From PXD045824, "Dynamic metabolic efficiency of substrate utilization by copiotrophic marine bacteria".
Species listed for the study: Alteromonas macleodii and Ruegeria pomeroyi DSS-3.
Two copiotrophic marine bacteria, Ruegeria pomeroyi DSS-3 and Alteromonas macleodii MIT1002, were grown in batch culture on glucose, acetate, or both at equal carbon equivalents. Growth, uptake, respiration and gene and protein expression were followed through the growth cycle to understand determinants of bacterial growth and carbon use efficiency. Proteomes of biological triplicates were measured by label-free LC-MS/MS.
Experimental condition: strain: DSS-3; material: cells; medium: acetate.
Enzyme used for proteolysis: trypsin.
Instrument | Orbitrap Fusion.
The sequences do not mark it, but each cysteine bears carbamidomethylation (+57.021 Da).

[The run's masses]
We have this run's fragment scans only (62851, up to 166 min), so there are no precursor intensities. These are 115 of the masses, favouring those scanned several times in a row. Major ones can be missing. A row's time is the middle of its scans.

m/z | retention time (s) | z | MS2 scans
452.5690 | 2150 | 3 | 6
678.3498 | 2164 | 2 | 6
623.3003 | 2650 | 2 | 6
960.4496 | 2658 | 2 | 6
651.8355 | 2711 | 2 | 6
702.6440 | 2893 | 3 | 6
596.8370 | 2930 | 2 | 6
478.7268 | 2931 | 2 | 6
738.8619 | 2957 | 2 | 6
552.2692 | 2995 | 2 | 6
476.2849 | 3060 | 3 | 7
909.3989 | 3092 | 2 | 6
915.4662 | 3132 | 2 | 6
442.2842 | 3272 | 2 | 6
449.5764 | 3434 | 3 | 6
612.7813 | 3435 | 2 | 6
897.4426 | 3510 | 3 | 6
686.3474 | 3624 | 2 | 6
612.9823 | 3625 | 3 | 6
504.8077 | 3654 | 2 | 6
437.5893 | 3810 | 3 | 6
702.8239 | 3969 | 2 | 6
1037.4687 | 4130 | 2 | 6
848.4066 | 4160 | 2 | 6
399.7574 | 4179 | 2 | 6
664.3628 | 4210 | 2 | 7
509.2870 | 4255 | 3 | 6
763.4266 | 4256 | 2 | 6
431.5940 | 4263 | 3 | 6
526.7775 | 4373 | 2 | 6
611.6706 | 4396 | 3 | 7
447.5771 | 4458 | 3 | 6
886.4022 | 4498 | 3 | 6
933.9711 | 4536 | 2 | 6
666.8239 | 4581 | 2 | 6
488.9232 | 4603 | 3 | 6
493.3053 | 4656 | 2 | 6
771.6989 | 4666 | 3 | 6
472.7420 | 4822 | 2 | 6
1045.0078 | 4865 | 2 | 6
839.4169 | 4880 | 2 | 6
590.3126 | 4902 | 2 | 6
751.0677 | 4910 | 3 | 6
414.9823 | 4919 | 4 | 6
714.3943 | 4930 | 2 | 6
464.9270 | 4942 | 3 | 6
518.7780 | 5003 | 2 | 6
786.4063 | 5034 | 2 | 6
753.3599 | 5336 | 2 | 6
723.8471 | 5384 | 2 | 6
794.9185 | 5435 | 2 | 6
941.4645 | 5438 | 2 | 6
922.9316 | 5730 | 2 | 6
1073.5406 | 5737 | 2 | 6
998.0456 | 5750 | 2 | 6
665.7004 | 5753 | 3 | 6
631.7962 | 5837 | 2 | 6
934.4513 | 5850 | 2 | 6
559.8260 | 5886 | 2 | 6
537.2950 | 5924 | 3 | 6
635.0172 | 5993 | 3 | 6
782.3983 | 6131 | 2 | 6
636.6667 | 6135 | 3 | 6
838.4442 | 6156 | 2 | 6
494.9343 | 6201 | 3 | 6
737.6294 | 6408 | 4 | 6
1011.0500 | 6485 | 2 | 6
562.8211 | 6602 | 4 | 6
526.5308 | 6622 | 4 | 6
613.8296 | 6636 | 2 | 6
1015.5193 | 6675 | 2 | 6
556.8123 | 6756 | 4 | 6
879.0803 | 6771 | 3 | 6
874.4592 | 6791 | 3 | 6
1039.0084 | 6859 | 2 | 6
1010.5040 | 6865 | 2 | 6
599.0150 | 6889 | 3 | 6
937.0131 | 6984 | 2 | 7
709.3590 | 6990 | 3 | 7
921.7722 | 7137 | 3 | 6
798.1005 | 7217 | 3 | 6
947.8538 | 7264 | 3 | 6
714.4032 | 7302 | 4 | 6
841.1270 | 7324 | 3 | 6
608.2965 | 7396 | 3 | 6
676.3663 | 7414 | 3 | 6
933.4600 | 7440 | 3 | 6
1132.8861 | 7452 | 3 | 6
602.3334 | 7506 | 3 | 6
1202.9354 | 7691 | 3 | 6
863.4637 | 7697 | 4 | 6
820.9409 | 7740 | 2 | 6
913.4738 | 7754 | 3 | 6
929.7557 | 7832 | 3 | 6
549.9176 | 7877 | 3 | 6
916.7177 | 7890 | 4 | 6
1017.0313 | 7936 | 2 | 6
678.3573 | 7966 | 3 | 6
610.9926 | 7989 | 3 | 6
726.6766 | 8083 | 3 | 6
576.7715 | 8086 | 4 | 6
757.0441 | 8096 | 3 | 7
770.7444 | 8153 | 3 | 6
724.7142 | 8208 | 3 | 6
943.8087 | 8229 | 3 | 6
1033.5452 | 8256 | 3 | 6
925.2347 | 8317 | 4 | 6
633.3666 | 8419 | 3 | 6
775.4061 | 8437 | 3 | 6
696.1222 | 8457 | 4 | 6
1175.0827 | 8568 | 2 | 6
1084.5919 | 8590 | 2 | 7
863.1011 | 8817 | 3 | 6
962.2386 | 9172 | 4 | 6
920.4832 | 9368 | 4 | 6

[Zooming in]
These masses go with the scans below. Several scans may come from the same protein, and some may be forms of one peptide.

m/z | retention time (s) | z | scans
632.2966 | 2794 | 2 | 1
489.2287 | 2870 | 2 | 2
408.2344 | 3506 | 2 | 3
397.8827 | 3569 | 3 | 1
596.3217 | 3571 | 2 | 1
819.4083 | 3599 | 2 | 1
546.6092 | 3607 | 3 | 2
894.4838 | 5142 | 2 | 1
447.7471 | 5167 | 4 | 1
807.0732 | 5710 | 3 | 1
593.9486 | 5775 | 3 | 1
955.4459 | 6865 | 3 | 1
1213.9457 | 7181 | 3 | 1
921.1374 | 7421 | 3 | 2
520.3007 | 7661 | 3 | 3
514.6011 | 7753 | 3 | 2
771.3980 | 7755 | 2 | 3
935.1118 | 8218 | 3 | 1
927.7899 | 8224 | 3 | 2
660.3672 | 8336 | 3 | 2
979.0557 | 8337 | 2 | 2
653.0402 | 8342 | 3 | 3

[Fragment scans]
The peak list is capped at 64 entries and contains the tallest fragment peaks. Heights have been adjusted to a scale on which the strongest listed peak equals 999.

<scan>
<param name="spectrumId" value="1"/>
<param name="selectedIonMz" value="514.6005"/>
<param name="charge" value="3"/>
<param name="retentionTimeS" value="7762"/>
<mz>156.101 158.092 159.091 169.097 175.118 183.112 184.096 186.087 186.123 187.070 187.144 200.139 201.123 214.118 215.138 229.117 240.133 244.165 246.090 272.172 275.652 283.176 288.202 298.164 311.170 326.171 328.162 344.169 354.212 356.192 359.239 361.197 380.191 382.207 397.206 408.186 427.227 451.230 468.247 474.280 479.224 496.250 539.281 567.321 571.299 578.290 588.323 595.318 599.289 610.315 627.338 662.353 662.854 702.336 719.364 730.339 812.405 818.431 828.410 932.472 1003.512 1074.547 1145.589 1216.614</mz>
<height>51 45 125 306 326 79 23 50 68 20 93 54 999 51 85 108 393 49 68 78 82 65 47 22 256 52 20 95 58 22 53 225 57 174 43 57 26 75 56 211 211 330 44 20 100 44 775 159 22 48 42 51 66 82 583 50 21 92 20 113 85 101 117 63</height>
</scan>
Peptide call: DLPAAAANVMNLWR
ID confidence: 0.99
Annotation: 158.092 = y1-17, 159.091 = imm(W), 169.097 = internal PA, 175.118 = y1, 186.087 = internal AN, 186.123 = internal NV-28, 201.123 = a2, 214.118 = internal NV, 229.117 = b2, 240.133 = internal PAA, 246.090 = internal MN, 311.170 = internal PAAA, 326.171 = b3, 328.162 = internal AAAN, 344.169 = y2-17, 356.192 = internal AANV, 361.197 = y2, 382.207 = internal PAAAA, 397.206 = b4, 468.247 = b5, 474.280 = y3, 496.250 = internal PAAAAN, 539.281 = b6, 571.299 = y4-17, 588.323 = y4, 610.315 = b7, 702.336 = y5-17, 719.364 = y5, 818.431 = y6, 932.472 = y7, 1003.512 = y8, 1074.547 = y9, 1145.589 = y10, 1216.614 = y11

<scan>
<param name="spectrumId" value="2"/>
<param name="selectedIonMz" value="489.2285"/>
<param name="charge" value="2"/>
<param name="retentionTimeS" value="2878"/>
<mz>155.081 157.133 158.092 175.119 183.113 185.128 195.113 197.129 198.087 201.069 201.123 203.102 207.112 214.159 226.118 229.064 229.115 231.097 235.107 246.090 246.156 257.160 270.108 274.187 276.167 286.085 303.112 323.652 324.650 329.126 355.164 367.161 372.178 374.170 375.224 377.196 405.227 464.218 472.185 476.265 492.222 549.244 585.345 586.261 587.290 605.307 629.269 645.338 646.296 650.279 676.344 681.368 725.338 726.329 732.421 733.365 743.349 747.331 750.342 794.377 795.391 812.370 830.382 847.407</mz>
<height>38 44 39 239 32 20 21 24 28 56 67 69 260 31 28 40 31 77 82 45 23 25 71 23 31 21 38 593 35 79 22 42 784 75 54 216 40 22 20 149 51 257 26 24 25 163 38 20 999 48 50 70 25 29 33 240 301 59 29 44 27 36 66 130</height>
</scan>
Peptide call: YAPPGDMAR
ID confidence: 0.99
Annotation: 155.081 = internal PG, 158.092 = y1-17, 175.119 = y1, 195.113 = internal PP, 207.112 = a2, 235.107 = b2, 246.156 = y2, 270.108 = internal PGD, 323.652 = y6^2+, 367.161 = internal PPGD, 372.178 = y7^2+, 377.196 = y3, 472.185 = internal PGDMA, 492.222 = y4, 549.244 = y5, 629.269 = y6-17, 646.296 = y6, 725.338 = y7-18, 726.329 = y7-17, 743.349 = y7

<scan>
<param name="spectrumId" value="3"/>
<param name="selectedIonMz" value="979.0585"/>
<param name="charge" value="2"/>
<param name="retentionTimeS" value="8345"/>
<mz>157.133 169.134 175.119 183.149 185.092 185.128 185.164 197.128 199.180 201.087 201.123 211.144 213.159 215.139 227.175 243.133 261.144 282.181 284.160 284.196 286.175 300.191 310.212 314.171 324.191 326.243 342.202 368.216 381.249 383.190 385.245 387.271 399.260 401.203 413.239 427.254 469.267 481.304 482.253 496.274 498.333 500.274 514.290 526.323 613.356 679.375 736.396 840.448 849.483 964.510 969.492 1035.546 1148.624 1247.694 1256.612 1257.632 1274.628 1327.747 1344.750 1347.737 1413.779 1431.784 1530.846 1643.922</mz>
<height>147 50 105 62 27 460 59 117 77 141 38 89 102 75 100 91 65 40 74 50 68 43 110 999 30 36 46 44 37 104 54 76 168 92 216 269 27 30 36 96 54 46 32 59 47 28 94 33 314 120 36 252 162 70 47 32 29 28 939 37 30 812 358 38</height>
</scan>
Peptide call: LAEIVSPVIADLGYELVR
ID confidence: 0.90
Annotation: 157.133 = a2, 169.134 = internal PV-28, 175.119 = y1, 185.092 = internal SP, 185.128 = b2, 185.164 = internal IV-28, 197.128 = internal PV, 201.087 = internal AE, 213.159 = internal IV, 215.139 = internal EI-28, 243.133 = internal EI, 282.181 = internal IVS-18, 284.160 = internal VSP, 284.196 = internal VIA, 286.175 = a3, 300.191 = internal IVS, 310.212 = internal PVI, 314.171 = b3, 324.191 = internal EIV-18, 342.202 = internal EIV, 381.249 = internal PVIA, 387.271 = y3, 399.260 = a4, 413.239 = internal AEIV, 427.254 = b4, 496.274 = internal PVIAD, 526.323 = b5, 613.356 = b6, 679.375 = y5, 736.396 = y6, 849.483 = y7, 964.510 = y8, 1035.546 = y9, 1148.624 = y10, 1247.694 = y11, 1344.750 = y12, 1413.779 = y13-18, 1431.784 = y13, 1530.846 = y14, 1643.922 = y15

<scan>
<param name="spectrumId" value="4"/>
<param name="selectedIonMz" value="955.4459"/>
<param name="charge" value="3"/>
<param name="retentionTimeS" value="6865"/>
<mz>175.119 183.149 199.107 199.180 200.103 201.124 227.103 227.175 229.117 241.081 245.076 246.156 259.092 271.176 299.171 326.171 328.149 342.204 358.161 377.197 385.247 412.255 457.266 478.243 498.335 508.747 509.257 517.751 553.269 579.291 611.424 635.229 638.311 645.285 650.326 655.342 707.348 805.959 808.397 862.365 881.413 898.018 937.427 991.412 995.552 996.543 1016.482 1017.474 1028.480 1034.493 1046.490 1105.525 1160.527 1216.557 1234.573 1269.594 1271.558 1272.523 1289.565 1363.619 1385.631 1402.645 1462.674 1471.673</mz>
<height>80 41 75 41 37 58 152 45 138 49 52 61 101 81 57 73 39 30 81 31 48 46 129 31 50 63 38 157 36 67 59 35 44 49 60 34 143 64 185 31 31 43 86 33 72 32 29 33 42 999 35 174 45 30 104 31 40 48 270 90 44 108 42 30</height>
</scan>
Peptide call: AAGVLNEDQFDEIVEEAPETGATTMAR
ID confidence: 0.99
Annotation: 175.119 = y1, 199.107 = internal PE-28, 200.103 = b3, 201.124 = internal VE-28, 227.103 = internal PE, 229.117 = internal VE, 241.081 = internal EE-18, 245.076 = internal ED, 246.156 = y2, 259.092 = internal EE, 271.176 = a4, 299.171 = b4, 328.149 = internal PET, 342.204 = internal EIV, 358.161 = internal DEI, 377.197 = y3, 412.255 = b5, 478.243 = y4, 508.747 = y10-18^2+, 517.751 = y10^2+, 553.269 = y11^2+, 579.291 = y5, 638.311 = b7-17, 650.326 = y6, 655.342 = b7, 707.348 = y7, 808.397 = y8, 1016.482 = y10-18, 1017.474 = y10-17, 1034.493 = y10, 1105.525 = y11, 1160.527 = b11, 1216.557 = y12-18, 1234.573 = y12, 1271.558 = b12-18, 1289.565 = b12, 1363.619 = y13, 1385.631 = b13-17, 1402.645 = b13, 1462.674 = y14

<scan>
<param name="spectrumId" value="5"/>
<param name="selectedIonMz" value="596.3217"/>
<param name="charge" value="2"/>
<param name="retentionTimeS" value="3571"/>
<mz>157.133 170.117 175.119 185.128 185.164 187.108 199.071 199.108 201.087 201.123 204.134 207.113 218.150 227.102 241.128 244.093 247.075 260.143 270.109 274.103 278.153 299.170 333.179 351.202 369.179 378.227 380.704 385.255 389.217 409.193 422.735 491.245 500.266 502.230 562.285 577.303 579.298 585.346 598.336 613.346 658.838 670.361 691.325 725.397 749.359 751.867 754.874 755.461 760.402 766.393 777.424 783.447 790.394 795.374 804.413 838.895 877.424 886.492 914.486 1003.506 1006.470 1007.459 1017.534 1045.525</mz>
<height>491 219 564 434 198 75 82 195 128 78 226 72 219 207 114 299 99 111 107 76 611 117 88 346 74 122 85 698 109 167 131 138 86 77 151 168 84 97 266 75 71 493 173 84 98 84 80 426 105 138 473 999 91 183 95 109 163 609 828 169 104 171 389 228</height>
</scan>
Peptide call: TRQNLGLMMK
ID confidence: 0.99
Annotation: 241.128 = b2-17, 260.143 = y2-18, 278.153 = y2, 409.193 = y3, 579.298 = y5, 585.346 = a5, 613.346 = b5, 670.361 = b6, 783.447 = b7, 886.492 = a8, 914.486 = b8, 1017.534 = a9, 1045.525 = b9

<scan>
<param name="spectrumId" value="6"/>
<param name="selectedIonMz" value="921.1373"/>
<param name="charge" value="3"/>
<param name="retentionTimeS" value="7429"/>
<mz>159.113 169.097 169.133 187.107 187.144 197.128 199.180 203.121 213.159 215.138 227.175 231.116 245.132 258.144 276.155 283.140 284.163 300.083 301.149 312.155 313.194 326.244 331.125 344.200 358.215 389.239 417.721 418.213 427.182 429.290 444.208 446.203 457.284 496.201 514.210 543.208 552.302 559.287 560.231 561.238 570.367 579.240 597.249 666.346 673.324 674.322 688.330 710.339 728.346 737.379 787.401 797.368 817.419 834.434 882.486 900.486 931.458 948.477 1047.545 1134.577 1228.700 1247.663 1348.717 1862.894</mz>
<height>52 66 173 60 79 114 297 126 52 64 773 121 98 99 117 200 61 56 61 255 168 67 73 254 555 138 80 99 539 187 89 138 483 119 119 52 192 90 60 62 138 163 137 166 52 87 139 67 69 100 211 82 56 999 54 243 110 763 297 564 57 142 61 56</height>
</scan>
Peptide call: ILMVISDGAPVDDSTLSVNPANYLEK
ID confidence: 0.99
Annotation: 159.113 = internal SV-28, 169.097 = internal AP, 169.133 = internal PV-28, 187.107 = internal SV, 187.144 = internal TL-28, 197.128 = internal PV, 199.180 = a2, 203.121 = internal MV-28, 213.159 = internal VI, 215.138 = internal TL, 227.175 = b2, 231.116 = internal MV, 245.132 = internal LM, 258.144 = y2-18, 276.155 = y2, 283.140 = internal NPA, 301.149 = internal SVN, 312.155 = internal PVD, 331.125 = internal SDGA, 344.200 = internal LMV, 358.215 = b3, 389.239 = y3, 417.721 = y7^2+, 427.182 = internal PVDD, 429.290 = a4, 446.203 = internal PANY, 457.284 = b4, 514.210 = internal PVDDS, 552.302 = y4, 559.287 = internal PANYL, 570.367 = b5, 666.346 = y5, 688.330 = internal PANYLE, 737.379 = y6, 834.434 = y7, 900.486 = b9, 931.458 = y17^2+, 948.477 = y8, 1047.545 = y9, 1134.577 = y10, 1247.663 = y11, 1348.717 = y12

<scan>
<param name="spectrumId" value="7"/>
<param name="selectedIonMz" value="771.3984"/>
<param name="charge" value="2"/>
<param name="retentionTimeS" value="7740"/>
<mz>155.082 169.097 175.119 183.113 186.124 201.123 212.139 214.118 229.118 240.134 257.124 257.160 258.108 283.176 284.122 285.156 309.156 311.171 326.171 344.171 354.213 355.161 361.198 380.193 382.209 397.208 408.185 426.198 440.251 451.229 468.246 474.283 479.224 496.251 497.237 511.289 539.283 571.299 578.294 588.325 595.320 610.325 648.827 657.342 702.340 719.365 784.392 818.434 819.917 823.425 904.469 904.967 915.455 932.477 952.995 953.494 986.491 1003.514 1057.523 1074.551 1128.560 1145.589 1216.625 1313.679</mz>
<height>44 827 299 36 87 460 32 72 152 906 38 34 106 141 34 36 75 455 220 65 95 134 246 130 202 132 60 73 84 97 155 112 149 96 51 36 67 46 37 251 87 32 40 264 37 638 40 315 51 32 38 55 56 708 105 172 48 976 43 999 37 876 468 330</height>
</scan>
Same neutral mass as scan 1, at another charge and at about the same time. Shared peaks include scan 1's y4, y5, y6, y7, y8, y9, y10 and y11.
Peptide call: DLPAAAANVMNLWR
ID confidence: 0.99
Annotation: 169.097 = internal PA, 175.119 = y1, 186.124 = internal NV-28, 201.123 = a2, 214.118 = internal NV, 229.118 = b2, 240.134 = internal PAA, 257.124 = internal AAN, 285.156 = internal ANV, 311.171 = internal PAAA, 326.171 = b3, 344.171 = y2-17, 361.198 = y2, 382.209 = internal PAAAA, 397.208 = b4, 440.251 = a5, 468.246 = b5, 474.283 = y3, 496.251 = internal PAAAAN, 511.289 = a6, 539.283 = b6, 571.299 = y4-17, 588.325 = y4, 610.325 = b7, 648.827 = y12-17^2+, 657.342 = y12^2+, 702.340 = y5-17, 719.365 = y5, 818.434 = y6, 823.425 = b9, 915.455 = y7-17, 932.477 = y7, 986.491 = y8-17, 1003.514 = y8, 1057.523 = y9-17, 1074.551 = y9, 1128.560 = y10-17, 1145.589 = y10, 1216.625 = y11, 1313.679 = y12

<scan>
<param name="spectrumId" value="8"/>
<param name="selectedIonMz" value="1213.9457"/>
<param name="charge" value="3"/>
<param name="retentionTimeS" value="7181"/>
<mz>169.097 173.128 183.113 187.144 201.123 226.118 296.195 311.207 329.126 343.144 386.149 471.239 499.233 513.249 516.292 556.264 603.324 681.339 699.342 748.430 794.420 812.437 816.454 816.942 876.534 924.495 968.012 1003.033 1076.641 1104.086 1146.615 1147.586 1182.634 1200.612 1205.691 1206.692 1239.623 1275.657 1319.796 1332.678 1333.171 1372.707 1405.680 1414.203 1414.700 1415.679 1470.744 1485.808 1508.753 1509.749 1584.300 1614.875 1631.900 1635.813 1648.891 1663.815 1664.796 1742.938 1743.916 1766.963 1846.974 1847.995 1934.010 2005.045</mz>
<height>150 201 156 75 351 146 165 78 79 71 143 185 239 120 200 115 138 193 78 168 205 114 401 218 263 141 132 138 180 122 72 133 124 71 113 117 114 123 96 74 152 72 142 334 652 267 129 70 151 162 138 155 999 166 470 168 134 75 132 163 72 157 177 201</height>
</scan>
Peptide call: not identified

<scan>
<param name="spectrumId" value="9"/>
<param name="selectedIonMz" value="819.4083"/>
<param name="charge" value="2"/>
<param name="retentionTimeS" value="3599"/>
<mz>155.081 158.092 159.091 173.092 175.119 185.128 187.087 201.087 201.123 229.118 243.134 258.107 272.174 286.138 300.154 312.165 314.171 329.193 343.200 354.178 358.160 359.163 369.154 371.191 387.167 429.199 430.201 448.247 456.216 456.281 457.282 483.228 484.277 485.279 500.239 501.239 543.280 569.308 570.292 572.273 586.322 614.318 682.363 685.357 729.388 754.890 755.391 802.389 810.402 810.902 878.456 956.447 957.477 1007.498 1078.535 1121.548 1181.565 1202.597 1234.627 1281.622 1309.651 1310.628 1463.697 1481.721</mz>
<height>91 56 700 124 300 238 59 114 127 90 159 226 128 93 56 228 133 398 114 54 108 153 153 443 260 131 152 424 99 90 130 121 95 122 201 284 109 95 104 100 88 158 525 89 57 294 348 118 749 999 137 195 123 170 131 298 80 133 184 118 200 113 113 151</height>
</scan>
Peptide call: EAWLNEGRPQQPGR
ID confidence: 0.99
Annotation: 155.081 = internal PG, 158.092 = y1-17, 159.091 = imm(W), 173.092 = a2, 175.119 = y1, 201.087 = b2, 312.165 = y3-17, 329.193 = y3, 354.178 = internal PQQ, 369.154 = b3-18, 387.167 = b3, 448.247 = y8^2+, 682.363 = y6, 754.890 = y13^2+, 755.391 = y13^2+ isotope, 810.402 = parent-18^2+, 810.902 = parent-17^2+, 878.456 = y8-17, 956.447 = b8, 1007.498 = y9-17, 1121.548 = y10-17, 1181.565 = b10, 1234.627 = y11-17, 1463.697 = b13

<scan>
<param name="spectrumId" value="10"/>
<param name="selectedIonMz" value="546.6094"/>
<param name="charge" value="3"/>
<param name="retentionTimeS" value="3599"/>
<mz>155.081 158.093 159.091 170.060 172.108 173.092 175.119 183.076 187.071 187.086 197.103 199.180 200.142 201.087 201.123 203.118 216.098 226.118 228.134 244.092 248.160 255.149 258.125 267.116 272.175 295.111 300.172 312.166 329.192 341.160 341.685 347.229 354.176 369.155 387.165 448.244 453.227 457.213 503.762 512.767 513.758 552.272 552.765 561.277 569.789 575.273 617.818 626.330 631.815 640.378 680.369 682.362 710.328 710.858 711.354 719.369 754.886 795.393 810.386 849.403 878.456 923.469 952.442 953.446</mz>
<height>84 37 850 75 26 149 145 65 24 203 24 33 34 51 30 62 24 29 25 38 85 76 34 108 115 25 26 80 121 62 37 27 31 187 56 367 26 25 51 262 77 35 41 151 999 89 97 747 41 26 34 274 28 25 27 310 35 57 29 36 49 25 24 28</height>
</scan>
Same neutral mass as scan 9, at another charge and at about the same time. The peaks in common include that scan's b2, b3, y1, y3, y6, y8^2+ and y13^2+.
Peptide call: EAWLNEGRPQQPGR
ID confidence: 0.99
Annotation: 155.081 = internal PG, 158.093 = y1-17, 159.091 = imm(W), 173.092 = a2, 175.119 = y1, 183.076 = b2-18, 187.071 = internal EG, 201.087 = b2, 216.098 = internal NE-28, 226.118 = internal PQ, 228.134 = internal LN, 244.092 = internal NE, 258.125 = internal AW, 272.175 = internal WL-28, 300.172 = internal WL, 312.166 = y3-17, 329.192 = y3, 341.685 = y6^2+, 354.176 = internal PQQ, 369.155 = b3-18, 387.165 = b3, 448.244 = y8^2+, 457.213 = internal NEGR, 503.762 = y9-18^2+, 512.767 = y9^2+, 561.277 = y10-17^2+, 569.789 = y10^2+, 617.818 = y11-17^2+, 626.330 = y11^2+, 682.362 = y6, 710.858 = y12-17^2+, 711.354 = y12-17^2+ isotope, 719.369 = y12^2+, 754.886 = y13^2+, 878.456 = y8-17

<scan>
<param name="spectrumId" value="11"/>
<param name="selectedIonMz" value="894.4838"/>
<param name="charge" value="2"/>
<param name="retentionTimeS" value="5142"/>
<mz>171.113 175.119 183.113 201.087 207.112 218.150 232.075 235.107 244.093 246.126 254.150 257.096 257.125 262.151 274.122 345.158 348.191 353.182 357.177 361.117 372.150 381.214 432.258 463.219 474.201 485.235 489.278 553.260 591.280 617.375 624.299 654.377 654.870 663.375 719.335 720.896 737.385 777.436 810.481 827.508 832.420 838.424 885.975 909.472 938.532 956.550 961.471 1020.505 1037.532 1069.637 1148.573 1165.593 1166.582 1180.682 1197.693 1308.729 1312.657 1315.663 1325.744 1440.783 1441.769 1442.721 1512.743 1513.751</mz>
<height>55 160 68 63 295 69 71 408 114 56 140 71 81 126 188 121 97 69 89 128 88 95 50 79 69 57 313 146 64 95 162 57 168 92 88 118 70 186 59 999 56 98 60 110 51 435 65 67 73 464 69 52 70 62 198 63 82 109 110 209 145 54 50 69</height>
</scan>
Peptide call: AYLDQQLEPLKGAVSR
ID confidence: 0.99
Annotation: 171.113 = internal AV, 175.119 = y1, 207.112 = a2, 235.107 = b2, 244.093 = internal DQ, 257.125 = internal QQ, 262.151 = y2, 348.191 = b3, 357.177 = internal LDQ, 372.150 = internal DQQ, 432.258 = y4, 463.219 = b4, 485.235 = internal LDQQ, 489.278 = y5, 591.280 = b5, 617.375 = y6, 654.377 = y12-18^2+, 654.870 = y12-17^2+, 663.375 = y12^2+, 719.335 = b6, 720.896 = y13^2+, 777.436 = y14^2+, 810.481 = y8-17, 827.508 = y8, 832.420 = b7, 885.975 = parent-17^2+, 938.532 = y9-18, 956.550 = y9, 961.471 = b8, 1069.637 = y10, 1197.693 = y11, 1308.729 = y12-17, 1325.744 = y12, 1440.783 = y13
Likely interfering peptide: LCAEFQQATLAGDYAK/2 at m/z 893.43, with 218.150 = y2, 274.122 = b2, 345.158 = b3, 381.214 = y3, 474.201 = b4, 553.260 = y5, 624.299 = y6, 737.385 = y7, 909.472 = y9, 1037.532 = y10, 1312.657 = y12

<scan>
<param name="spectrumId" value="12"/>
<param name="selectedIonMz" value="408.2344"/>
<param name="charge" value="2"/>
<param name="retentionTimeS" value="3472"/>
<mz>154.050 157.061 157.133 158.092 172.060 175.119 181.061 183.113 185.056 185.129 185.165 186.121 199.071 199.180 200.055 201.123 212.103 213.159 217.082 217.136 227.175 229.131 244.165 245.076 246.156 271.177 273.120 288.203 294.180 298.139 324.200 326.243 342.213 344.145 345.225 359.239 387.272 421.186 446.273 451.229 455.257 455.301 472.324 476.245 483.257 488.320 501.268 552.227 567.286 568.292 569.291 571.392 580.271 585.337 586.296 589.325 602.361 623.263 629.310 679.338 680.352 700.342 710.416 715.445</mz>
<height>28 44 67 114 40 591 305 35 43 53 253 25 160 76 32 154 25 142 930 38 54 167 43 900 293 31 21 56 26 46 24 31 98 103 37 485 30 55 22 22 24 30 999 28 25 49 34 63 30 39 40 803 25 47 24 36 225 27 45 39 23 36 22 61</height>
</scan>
Peptide call: DEVLLAR
ID confidence: 0.99
Annotation: 157.133 = internal LA-28, 158.092 = y1-17, 175.119 = y1, 185.129 = internal LA, 185.165 = internal VL-28, 199.180 = internal LL-28, 213.159 = internal VL, 217.082 = a2, 227.175 = internal LL, 229.131 = y2-17, 245.076 = b2, 246.156 = y2, 326.243 = internal VLL, 342.213 = y3-17, 344.145 = b3, 359.239 = y3, 455.301 = y4-17, 472.324 = y4, 571.392 = y5

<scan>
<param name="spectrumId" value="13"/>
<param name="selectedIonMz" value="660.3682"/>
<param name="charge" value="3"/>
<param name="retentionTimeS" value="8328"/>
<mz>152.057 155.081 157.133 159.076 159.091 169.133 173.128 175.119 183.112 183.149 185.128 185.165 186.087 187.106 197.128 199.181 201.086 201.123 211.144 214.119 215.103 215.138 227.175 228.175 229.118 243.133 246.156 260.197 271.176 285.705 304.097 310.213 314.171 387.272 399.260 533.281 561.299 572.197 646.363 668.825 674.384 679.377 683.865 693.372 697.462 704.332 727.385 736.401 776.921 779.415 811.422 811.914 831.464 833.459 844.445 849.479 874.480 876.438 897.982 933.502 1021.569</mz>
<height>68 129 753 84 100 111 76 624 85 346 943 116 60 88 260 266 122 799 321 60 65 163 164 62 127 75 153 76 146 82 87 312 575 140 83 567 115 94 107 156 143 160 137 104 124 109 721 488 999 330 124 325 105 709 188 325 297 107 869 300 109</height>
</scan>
Compared with scan 3, this peptide measures about 21.98 Da heavier. The peaks in common include scan 3's b2, b3, y1, y3, y5, y6 and y7.
Peptide call: LAEIVSPVIADLGYELVR with a sodium ion in place of a proton (+21.982 Da) (unlocalised)
ID confidence: 0.90
Annotation: 157.133 = a2, 169.133 = internal PV-28, 175.119 = y1, 185.128 = b2, 187.106 = internal VS, 197.128 = internal PV, 201.086 = internal AE, 215.138 = internal EI-28, 243.133 = internal EI, 310.213 = internal PVI, 314.171 = b3, 387.272 = y3, 679.377 = y5, 683.865 = y12^2+, 727.385 = y13^2+, 736.401 = y6, 776.921 = y14^2+, 831.464 = y7-18, 833.459 = y15^2+, 849.479 = y7, 897.982 = y16^2+, 933.502 = y17^2+

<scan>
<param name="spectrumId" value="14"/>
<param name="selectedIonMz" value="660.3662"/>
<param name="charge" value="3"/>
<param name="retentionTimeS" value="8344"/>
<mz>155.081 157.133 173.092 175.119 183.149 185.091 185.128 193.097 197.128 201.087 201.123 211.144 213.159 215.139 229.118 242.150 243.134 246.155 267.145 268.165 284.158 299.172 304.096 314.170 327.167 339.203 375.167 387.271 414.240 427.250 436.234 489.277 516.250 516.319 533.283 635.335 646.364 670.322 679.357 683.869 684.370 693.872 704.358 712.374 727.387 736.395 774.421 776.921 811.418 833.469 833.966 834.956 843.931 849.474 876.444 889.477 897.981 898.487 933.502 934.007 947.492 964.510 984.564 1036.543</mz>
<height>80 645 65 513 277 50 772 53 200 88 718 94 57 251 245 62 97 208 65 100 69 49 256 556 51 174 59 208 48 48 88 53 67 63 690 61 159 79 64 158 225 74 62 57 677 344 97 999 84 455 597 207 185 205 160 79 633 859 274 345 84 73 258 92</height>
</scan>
Same precursor as scan 13 and at about the same time. The peaks in common include scan 13's y6, y7, y12^2+, y13^2+, y14^2+, y15^2+, y16^2+ and y17^2+.
Peptide call: LAEIVSPVIADLGYELVR with a sodium ion in place of a proton (+21.982 Da); the site is not settled
ID confidence: 0.90
Annotation: 157.133 = a2, 173.092 = internal AE-28, 175.119 = y1, 185.091 = internal SP, 185.128 = b2, 197.128 = internal PV, 201.087 = internal AE, 213.159 = internal IV, 215.139 = internal EI-28, 243.134 = internal EI, 284.158 = internal VSP, 314.170 = b3, 387.271 = y3, 427.250 = b4, 516.319 = y4, 635.335 = y11^2+, 683.869 = y12^2+, 684.370 = y12^2+ isotope, 727.387 = y13^2+, 736.395 = y6, 776.921 = y14^2+, 833.469 = y15^2+, 833.966 = y15^2+ isotope, 849.474 = y7, 889.477 = y16-17^2+, 897.981 = y16^2+, 898.487 = y16^2+ isotope, 933.502 = y17^2+, 934.007 = y17^2+ isotope

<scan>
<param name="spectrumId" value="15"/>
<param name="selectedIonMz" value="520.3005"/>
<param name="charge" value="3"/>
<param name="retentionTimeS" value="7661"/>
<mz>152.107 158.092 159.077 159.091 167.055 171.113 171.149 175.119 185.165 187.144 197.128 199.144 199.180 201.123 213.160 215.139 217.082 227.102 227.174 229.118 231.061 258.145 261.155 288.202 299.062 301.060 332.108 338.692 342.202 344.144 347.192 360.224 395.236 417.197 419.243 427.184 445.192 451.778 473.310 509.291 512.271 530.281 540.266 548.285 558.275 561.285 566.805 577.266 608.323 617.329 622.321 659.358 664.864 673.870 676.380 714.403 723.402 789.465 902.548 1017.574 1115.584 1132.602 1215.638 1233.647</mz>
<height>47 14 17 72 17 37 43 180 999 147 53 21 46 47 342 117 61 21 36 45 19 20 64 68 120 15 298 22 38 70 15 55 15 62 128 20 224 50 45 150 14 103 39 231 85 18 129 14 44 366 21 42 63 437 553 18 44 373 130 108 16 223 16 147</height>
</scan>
Peptide call: LVLTDDLIKEMLR
ID confidence: 0.99
Annotation: 158.092 = y1-17, 175.119 = y1, 185.165 = a2, 187.144 = internal LT-28, 197.128 = internal LT-18, 199.180 = internal LI-28, 201.123 = internal DL-28, 213.160 = b2, 215.139 = internal LT, 217.082 = internal TD, 227.174 = internal LI, 229.118 = internal DL, 231.061 = internal DD, 258.145 = internal KE, 288.202 = y2, 332.108 = internal TDD, 338.692 = y5^2+, 342.202 = internal DLI, 344.144 = internal DDL, 395.236 = y6^2+, 419.243 = y3, 445.192 = internal LTDD, 451.778 = y7^2+, 509.291 = y8^2+, 548.285 = y4, 566.805 = y9^2+, 608.323 = y10-18^2+, 617.329 = y10^2+, 659.358 = y5-17, 664.864 = y11-18^2+, 673.870 = y11^2+, 676.380 = y5, 714.403 = y12-18^2+, 723.402 = y12^2+, 789.465 = y6, 902.548 = y7, 1017.574 = y8, 1115.584 = y9-17, 1132.602 = y9, 1215.638 = y10-18, 1233.647 = y10

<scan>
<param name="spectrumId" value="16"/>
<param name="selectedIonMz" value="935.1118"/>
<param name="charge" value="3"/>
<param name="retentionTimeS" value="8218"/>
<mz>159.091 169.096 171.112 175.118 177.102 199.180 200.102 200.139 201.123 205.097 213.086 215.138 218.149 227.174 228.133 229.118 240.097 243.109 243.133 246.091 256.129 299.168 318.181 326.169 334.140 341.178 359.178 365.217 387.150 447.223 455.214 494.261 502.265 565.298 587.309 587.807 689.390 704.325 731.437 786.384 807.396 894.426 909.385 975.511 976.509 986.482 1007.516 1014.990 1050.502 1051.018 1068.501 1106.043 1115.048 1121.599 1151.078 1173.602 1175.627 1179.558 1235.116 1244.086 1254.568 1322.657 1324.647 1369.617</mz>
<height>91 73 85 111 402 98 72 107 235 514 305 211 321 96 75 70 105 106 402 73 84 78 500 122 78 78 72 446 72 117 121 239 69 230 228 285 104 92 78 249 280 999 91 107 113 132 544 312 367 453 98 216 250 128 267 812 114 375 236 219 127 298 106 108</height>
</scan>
Peptide call: GFIEEQAGGTLENLSDILSNQAEFAK, carrying a sodium ion in place of a proton (+21.982 Da) at an undetermined site
ID confidence: 0.90
Annotation: 177.102 = a2, 199.180 = internal IL-28, 200.102 = internal QA, 200.139 = y2-18, 201.123 = y2-17, 205.097 = b2, 215.138 = internal TL, 218.149 = y2, 227.174 = internal IL, 228.133 = internal NL, 229.118 = internal DI, 243.109 = internal NQ, 243.133 = internal IE, 318.181 = b3, 365.217 = y3, 387.150 = internal EEQ, 447.223 = b4, 494.261 = y4, 565.298 = y5, 704.325 = b6, 807.396 = y7, 894.426 = y8, 986.482 = y18^2+, 1007.516 = y9, 1014.990 = y19^2+, 1050.502 = y20^2+, 1254.568 = b12, 1322.657 = y12

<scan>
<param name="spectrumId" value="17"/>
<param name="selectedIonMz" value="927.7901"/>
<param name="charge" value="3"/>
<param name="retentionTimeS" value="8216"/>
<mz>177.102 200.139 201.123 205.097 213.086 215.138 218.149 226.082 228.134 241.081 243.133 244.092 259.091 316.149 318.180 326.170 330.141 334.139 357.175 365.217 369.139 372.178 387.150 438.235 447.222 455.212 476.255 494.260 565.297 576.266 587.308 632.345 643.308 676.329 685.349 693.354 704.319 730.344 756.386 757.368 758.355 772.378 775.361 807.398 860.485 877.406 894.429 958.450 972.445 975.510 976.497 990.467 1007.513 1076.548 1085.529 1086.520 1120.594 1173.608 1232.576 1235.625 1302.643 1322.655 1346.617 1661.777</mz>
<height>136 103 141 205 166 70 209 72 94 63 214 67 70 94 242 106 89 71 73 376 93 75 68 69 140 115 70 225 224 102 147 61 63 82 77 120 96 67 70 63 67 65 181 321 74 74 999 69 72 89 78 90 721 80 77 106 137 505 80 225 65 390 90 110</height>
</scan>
Against scan 16, this peptide measures about 21.97 Da lighter. Recurring here: that scan's y2, y3, y4, y5, y7, y8, y9 and y12. Shifted by that mass: scan 16's b12 to 1232.576.
Peptide call: GFIEEQAGGTLENLSDILSNQAEFAK
ID confidence: 0.99
Annotation: 177.102 = a2, 200.139 = y2-18, 201.123 = y2-17, 205.097 = b2, 215.138 = internal TL, 218.149 = y2, 226.082 = internal EN-18, 228.134 = internal NL, 241.081 = internal EE-18, 243.133 = internal IE, 244.092 = internal EN, 259.091 = internal EE, 316.149 = internal LSD, 318.180 = b3, 330.141 = internal SNQ, 357.175 = internal LEN, 365.217 = y3, 369.139 = internal EEQ-18, 372.178 = internal IEE, 387.150 = internal EEQ, 447.222 = b4, 494.260 = y4, 565.297 = y5, 576.266 = b5, 676.329 = y6-17, 693.354 = y6, 704.319 = b6, 775.361 = b7, 807.398 = y7, 877.406 = y8-17, 894.429 = y8, 972.445 = b10-18, 1007.513 = y9, 1085.529 = b11-18, 1120.594 = y10, 1232.576 = b12, 1235.625 = y11, 1322.655 = y12, 1346.617 = b13
Likely interfering peptide: YSSPASFVLGFPDLEPTDETIQTLR/3 at m/z 928.46, with 860.485 = y7, 975.510 = y8, 1076.548 = y9, 1173.608 = y10, 1302.643 = y11

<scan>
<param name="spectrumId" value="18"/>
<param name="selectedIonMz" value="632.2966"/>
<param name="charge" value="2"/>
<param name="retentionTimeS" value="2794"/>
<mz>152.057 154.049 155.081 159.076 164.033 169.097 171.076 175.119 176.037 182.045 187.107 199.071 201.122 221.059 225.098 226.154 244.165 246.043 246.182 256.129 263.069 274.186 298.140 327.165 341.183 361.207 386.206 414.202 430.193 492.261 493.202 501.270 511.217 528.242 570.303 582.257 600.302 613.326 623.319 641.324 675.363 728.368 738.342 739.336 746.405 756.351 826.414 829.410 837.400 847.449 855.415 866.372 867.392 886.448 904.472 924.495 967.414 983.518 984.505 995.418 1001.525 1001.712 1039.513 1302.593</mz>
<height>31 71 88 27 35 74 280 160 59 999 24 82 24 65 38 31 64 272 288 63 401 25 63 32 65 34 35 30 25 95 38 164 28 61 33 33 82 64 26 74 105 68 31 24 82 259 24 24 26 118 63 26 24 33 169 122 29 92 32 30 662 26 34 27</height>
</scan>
Peptide call: DM(ox)PGTASNIDVK
ID confidence: 0.99
Annotation: 199.071 = b2-64, 246.182 = y2, 256.129 = internal PGT, 263.069 = b2, 327.165 = internal PGTA, 361.207 = y3, 430.193 = internal SNID, 492.261 = y10-18^2+, 501.270 = y10^2+, 528.242 = internal PGTASN, 600.302 = parent-64^2+, 675.363 = y6, 746.405 = y7, 847.449 = y8, 904.472 = y9, 983.518 = y10-18, 984.505 = y10-17, 1001.525 = y10

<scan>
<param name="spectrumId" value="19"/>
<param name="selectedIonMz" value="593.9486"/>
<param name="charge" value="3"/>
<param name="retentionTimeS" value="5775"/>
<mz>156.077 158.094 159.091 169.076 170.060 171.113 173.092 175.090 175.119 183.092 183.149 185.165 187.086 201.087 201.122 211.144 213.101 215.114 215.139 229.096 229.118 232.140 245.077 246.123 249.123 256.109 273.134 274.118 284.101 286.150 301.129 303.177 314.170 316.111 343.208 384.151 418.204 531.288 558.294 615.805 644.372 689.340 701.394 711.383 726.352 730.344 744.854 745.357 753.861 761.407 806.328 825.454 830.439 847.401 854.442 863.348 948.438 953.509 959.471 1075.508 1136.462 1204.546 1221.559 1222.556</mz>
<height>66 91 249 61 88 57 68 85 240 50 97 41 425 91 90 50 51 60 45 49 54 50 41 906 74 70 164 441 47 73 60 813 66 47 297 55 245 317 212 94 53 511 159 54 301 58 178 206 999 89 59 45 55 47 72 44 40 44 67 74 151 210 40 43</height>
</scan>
Peptide call: SWEFDREEGILDAGR
ID confidence: 0.99
Annotation: 158.094 = y1-17, 159.091 = imm(W), 171.113 = internal GI, 175.119 = y1, 201.122 = internal LD-28, 215.114 = y2-17, 229.118 = internal LD, 232.140 = y2, 246.123 = a2, 256.109 = b2-18, 274.118 = b2, 286.150 = y3-17, 303.177 = y3, 316.111 = internal EEG, 418.204 = y4, 531.288 = y5, 558.294 = y10^2+, 615.805 = y11^2+, 644.372 = y6, 689.340 = y12^2+, 701.394 = y7, 744.854 = y13-18^2+, 745.357 = y13-18^2+ isotope, 753.861 = y13^2+, 830.439 = y8, 959.471 = y9, 1136.462 = b9
Likely interfering peptide: NWAELIKPTQLEVKPGNDPAR/4 at m/z 594.82, with 301.129 = b2, 343.208 = y3, 726.352 = y7, 854.442 = y8, 953.509 = y9

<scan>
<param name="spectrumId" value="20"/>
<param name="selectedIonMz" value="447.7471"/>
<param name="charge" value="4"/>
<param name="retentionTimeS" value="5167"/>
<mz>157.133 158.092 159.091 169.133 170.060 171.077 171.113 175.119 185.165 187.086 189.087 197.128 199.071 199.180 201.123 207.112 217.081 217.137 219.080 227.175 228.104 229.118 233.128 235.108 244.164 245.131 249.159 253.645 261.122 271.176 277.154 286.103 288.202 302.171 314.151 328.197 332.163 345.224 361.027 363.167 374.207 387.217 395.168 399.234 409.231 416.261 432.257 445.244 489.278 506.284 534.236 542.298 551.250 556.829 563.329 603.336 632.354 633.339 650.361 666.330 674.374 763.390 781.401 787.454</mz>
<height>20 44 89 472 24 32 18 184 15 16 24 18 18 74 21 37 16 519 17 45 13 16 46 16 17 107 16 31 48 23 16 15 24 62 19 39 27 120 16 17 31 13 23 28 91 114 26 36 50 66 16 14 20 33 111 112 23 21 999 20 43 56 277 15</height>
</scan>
The same neutral mass as scan 11, at another charge and at about the same time. Shared peaks include scan 11's b2, y1, y4 and y5.
Peptide call: AYLDQQLEPLKGAVSR
ID confidence: 0.90
Annotation: 158.092 = y1-17, 175.119 = y1, 207.112 = a2, 235.108 = b2, 432.257 = y4, 489.278 = y5
Likely interfering peptide: IMSFAGLR/2 at m/z 447.75, with 245.131 = b2, 288.202 = y2, 332.163 = b3, 345.224 = y3, 416.261 = y4, 563.329 = y5, 650.361 = y6, 781.401 = y7

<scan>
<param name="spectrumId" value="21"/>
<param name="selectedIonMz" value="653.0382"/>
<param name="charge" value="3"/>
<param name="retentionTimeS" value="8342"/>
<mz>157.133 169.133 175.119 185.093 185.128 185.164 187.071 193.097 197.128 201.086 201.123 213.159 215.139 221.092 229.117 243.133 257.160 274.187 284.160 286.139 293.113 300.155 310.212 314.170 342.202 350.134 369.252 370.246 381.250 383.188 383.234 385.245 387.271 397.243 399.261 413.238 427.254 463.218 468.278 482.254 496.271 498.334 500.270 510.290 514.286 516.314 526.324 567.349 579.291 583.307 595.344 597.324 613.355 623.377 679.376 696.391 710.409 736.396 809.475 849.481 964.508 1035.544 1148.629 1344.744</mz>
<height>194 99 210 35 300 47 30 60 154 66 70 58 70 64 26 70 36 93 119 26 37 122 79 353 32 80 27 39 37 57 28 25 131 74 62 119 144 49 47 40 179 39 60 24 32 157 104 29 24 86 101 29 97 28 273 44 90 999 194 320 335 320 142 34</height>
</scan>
Same neutral mass as scan 3, in a different charge state and at about the same time. Shared peaks include scan 3's y3, y5, y6, y7, y8, y9, y10 and y12.
Peptide call: LAEIVSPVIADLGYELVR
ID confidence: 0.99
Annotation: 157.133 = a2, 169.133 = internal PV-28, 175.119 = y1, 185.093 = internal SP, 185.128 = b2, 185.164 = internal IV-28, 187.071 = internal AD, 193.097 = internal GY-28, 197.128 = internal PV, 201.086 = internal AE, 201.123 = internal DL-28, 213.159 = internal IV, 215.139 = internal EI-28, 221.092 = internal GY, 229.117 = internal DL, 243.133 = internal EI, 257.160 = y2-17, 274.187 = y2, 284.160 = internal VSP, 286.139 = internal DLG, 293.113 = internal YE, 300.155 = internal IAD, 310.212 = internal PVI, 314.170 = b3, 342.202 = internal EIV, 350.134 = internal GYE, 370.246 = y3-17, 381.250 = internal PVIA, 387.271 = y3, 397.243 = internal IVSP, 399.261 = a4, 413.238 = internal AEIV, 427.254 = b4, 463.218 = internal LGYE, 516.314 = y4, 526.324 = b5, 595.344 = b6-18, 613.355 = b6, 679.376 = y5, 710.409 = b7, 736.396 = y6, 809.475 = b8, 849.481 = y7, 964.508 = y8, 1035.544 = y9, 1148.629 = y10, 1344.744 = y12

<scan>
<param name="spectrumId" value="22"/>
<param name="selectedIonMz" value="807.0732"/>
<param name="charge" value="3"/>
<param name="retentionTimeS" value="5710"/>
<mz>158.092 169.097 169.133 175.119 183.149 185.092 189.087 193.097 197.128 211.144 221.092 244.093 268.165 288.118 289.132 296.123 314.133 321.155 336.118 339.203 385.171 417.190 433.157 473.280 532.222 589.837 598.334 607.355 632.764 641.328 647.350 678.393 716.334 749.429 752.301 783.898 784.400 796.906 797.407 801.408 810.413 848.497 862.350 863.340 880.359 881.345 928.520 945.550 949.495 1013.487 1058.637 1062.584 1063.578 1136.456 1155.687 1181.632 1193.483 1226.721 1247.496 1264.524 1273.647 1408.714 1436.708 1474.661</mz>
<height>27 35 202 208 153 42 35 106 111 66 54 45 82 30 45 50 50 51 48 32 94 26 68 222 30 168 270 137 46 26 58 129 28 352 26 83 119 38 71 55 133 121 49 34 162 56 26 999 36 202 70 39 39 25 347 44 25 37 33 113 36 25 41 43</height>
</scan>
Peptide call: GYDQCKQPSEAPLPVAAGYLVR
ID confidence: 0.99
Annotation: 158.092 = y1-17, 169.097 = internal AP, 169.133 = internal PV-28, 175.119 = y1, 183.149 = internal PL-28, 185.092 = internal PS, 193.097 = a2, 197.128 = internal PV, 211.144 = internal PL, 221.092 = b2, 244.093 = internal DQ, 268.165 = internal PVA, 288.118 = internal SEA, 289.132 = internal CK, 296.123 = internal PSE-18, 314.133 = internal PSE, 336.118 = b3, 339.203 = internal PVAA, 385.171 = internal PSEA, 417.190 = internal QCK, 473.280 = y9^2+, 607.355 = y5, 632.764 = b11^2+, 678.393 = y6, 749.429 = y7, 752.301 = b6, 848.497 = y8, 862.350 = b7-18, 863.340 = b7-17, 880.359 = b7, 928.520 = y9-17, 945.550 = y9, 1058.637 = y10, 1155.687 = y11, 1193.483 = b10, 1226.721 = y12, 1247.496 = b11-17, 1264.524 = b11, 1474.661 = b13
Likely interfering peptide: TSEDVLRPDLFYR/2 at m/z 805.91, with 189.087 = b2, 433.157 = b4, 532.222 = b5, 598.334 = y4, 801.408 = b7, 810.413 = y6, 1013.487 = b9, 1273.647 = b11, 1436.708 = b12

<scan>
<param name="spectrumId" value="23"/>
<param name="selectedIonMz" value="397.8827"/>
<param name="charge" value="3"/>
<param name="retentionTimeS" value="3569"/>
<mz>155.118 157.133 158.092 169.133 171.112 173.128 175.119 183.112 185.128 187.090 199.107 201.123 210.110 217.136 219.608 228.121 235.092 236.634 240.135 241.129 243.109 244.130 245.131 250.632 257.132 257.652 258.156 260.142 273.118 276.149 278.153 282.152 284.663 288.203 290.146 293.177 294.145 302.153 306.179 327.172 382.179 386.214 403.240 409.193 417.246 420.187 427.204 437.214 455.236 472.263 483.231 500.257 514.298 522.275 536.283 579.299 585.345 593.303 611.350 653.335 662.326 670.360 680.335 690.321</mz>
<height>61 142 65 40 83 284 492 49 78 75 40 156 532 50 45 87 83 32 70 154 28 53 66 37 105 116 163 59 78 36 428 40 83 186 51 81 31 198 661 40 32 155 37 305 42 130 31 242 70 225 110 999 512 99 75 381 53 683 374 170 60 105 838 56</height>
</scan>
The same neutral mass as scan 5, in a different charge state and at about the same time. The peaks in common include scan 5's b6, y2, y3 and y5.
Peptide call: TRQNLGLMMK
ID confidence: 0.99
Annotation: 241.129 = b2-17, 250.632 = b4^2+, 258.156 = b2, 260.142 = y2-18, 278.153 = y2, 302.153 = internal GLM, 327.172 = b6-17^2+, 386.214 = b3, 409.193 = y3, 472.263 = a4, 483.231 = b4-17, 500.257 = b4, 522.275 = y4, 579.299 = y5, 653.335 = b6-17, 670.360 = b6
Likely interfering peptide: LSGVFDR/2 at m/z 397.21, with 175.119 = y1, 201.123 = b2, 290.146 = y2, 437.214 = y3, 536.283 = y4, 593.303 = y5, 680.335 = y6

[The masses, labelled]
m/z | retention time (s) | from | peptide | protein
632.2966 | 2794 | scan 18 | DM(ox)PGTASNIDVK | Cobaltochelatase subunit CobT (Q5LPJ3)
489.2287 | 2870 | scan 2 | YAPPGDMAR | Cobaltochelatase subunit CobT (Q5LPJ3)
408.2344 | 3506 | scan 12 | DEVLLAR | Cobaltochelatase subunit CobT (Q5LPJ3)
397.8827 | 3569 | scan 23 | TRQNLGLMMK | Cobaltochelatase subunit CobT (Q5LPJ3)
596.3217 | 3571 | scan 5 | TRQNLGLMMK | Cobaltochelatase subunit CobT (Q5LPJ3)
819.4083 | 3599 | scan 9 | EAWLNEGRPQQPGR | Cobaltochelatase subunit CobT (Q5LPJ3)
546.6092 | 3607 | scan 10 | EAWLNEGRPQQPGR | Cobaltochelatase subunit CobT (Q5LPJ3)
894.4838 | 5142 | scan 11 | AYLDQQLEPLKGAVSR | Cobaltochelatase subunit CobT (Q5LPJ3)
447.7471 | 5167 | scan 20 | AYLDQQLEPLKGAVSR | Cobaltochelatase subunit CobT (Q5LPJ3)
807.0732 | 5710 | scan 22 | GYDQCKQPSEAPLPVAAGYLVR | Cobaltochelatase subunit CobT (Q5LPJ3)
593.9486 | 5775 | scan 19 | SWEFDREEGILDAGR | Cobaltochelatase subunit CobT (Q5LPJ3)
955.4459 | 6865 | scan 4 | AAGVLNEDQFDEIVEEAPETGATTMAR | rimP
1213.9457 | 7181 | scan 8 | no label | -
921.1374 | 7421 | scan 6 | ILMVISDGAPVDDSTLSVNPANYLEK | Cobaltochelatase subunit CobT (Q5LPJ3)
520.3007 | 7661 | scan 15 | LVLTDDLIKEMLR | rimP
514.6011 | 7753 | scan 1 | DLPAAAANVMNLWR | Cobaltochelatase subunit CobT (Q5LPJ3)
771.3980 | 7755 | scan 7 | DLPAAAANVMNLWR | Cobaltochelatase subunit CobT (Q5LPJ3)
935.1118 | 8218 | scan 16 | GFIEEQAGGTLENLSDILSNQAEFAK + a sodium ion in place of a proton (+21.982 Da) (site open) | Cobaltochelatase subunit CobT (Q5LPJ3)
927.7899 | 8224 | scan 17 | GFIEEQAGGTLENLSDILSNQAEFAK | Cobaltochelatase subunit CobT (Q5LPJ3)
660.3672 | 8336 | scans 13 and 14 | LAEIVSPVIADLGYELVR, carrying a sodium ion in place of a proton (+21.982 Da) at an undetermined site | rimP
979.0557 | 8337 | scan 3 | LAEIVSPVIADLGYELVR | rimP
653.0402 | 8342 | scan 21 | LAEIVSPVIADLGYELVR | rimP

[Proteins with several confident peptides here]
- Scans 1, 2, 5, 6, 7, 9, 10, 11, 12, 16, 17, 18, 19, 20, 22 and 23: 11 peptides of Cobaltochelatase subunit CobT (SPO2855, Q5LPJ3). These scans cover residues 57-63, 84-92, 110-121, 130-151, 158-197, 334-349, 365-379, 459-472, 491-500 and 529-554 of its 625 residues.
- Scans 3, 4, 13, 14, 15 and 21: 3 peptides of Ribosome maturation factor RimP (rimP, Q5LWL1). These scans cover residues 15-32, 158-170 and 174-200 of its 208 residues.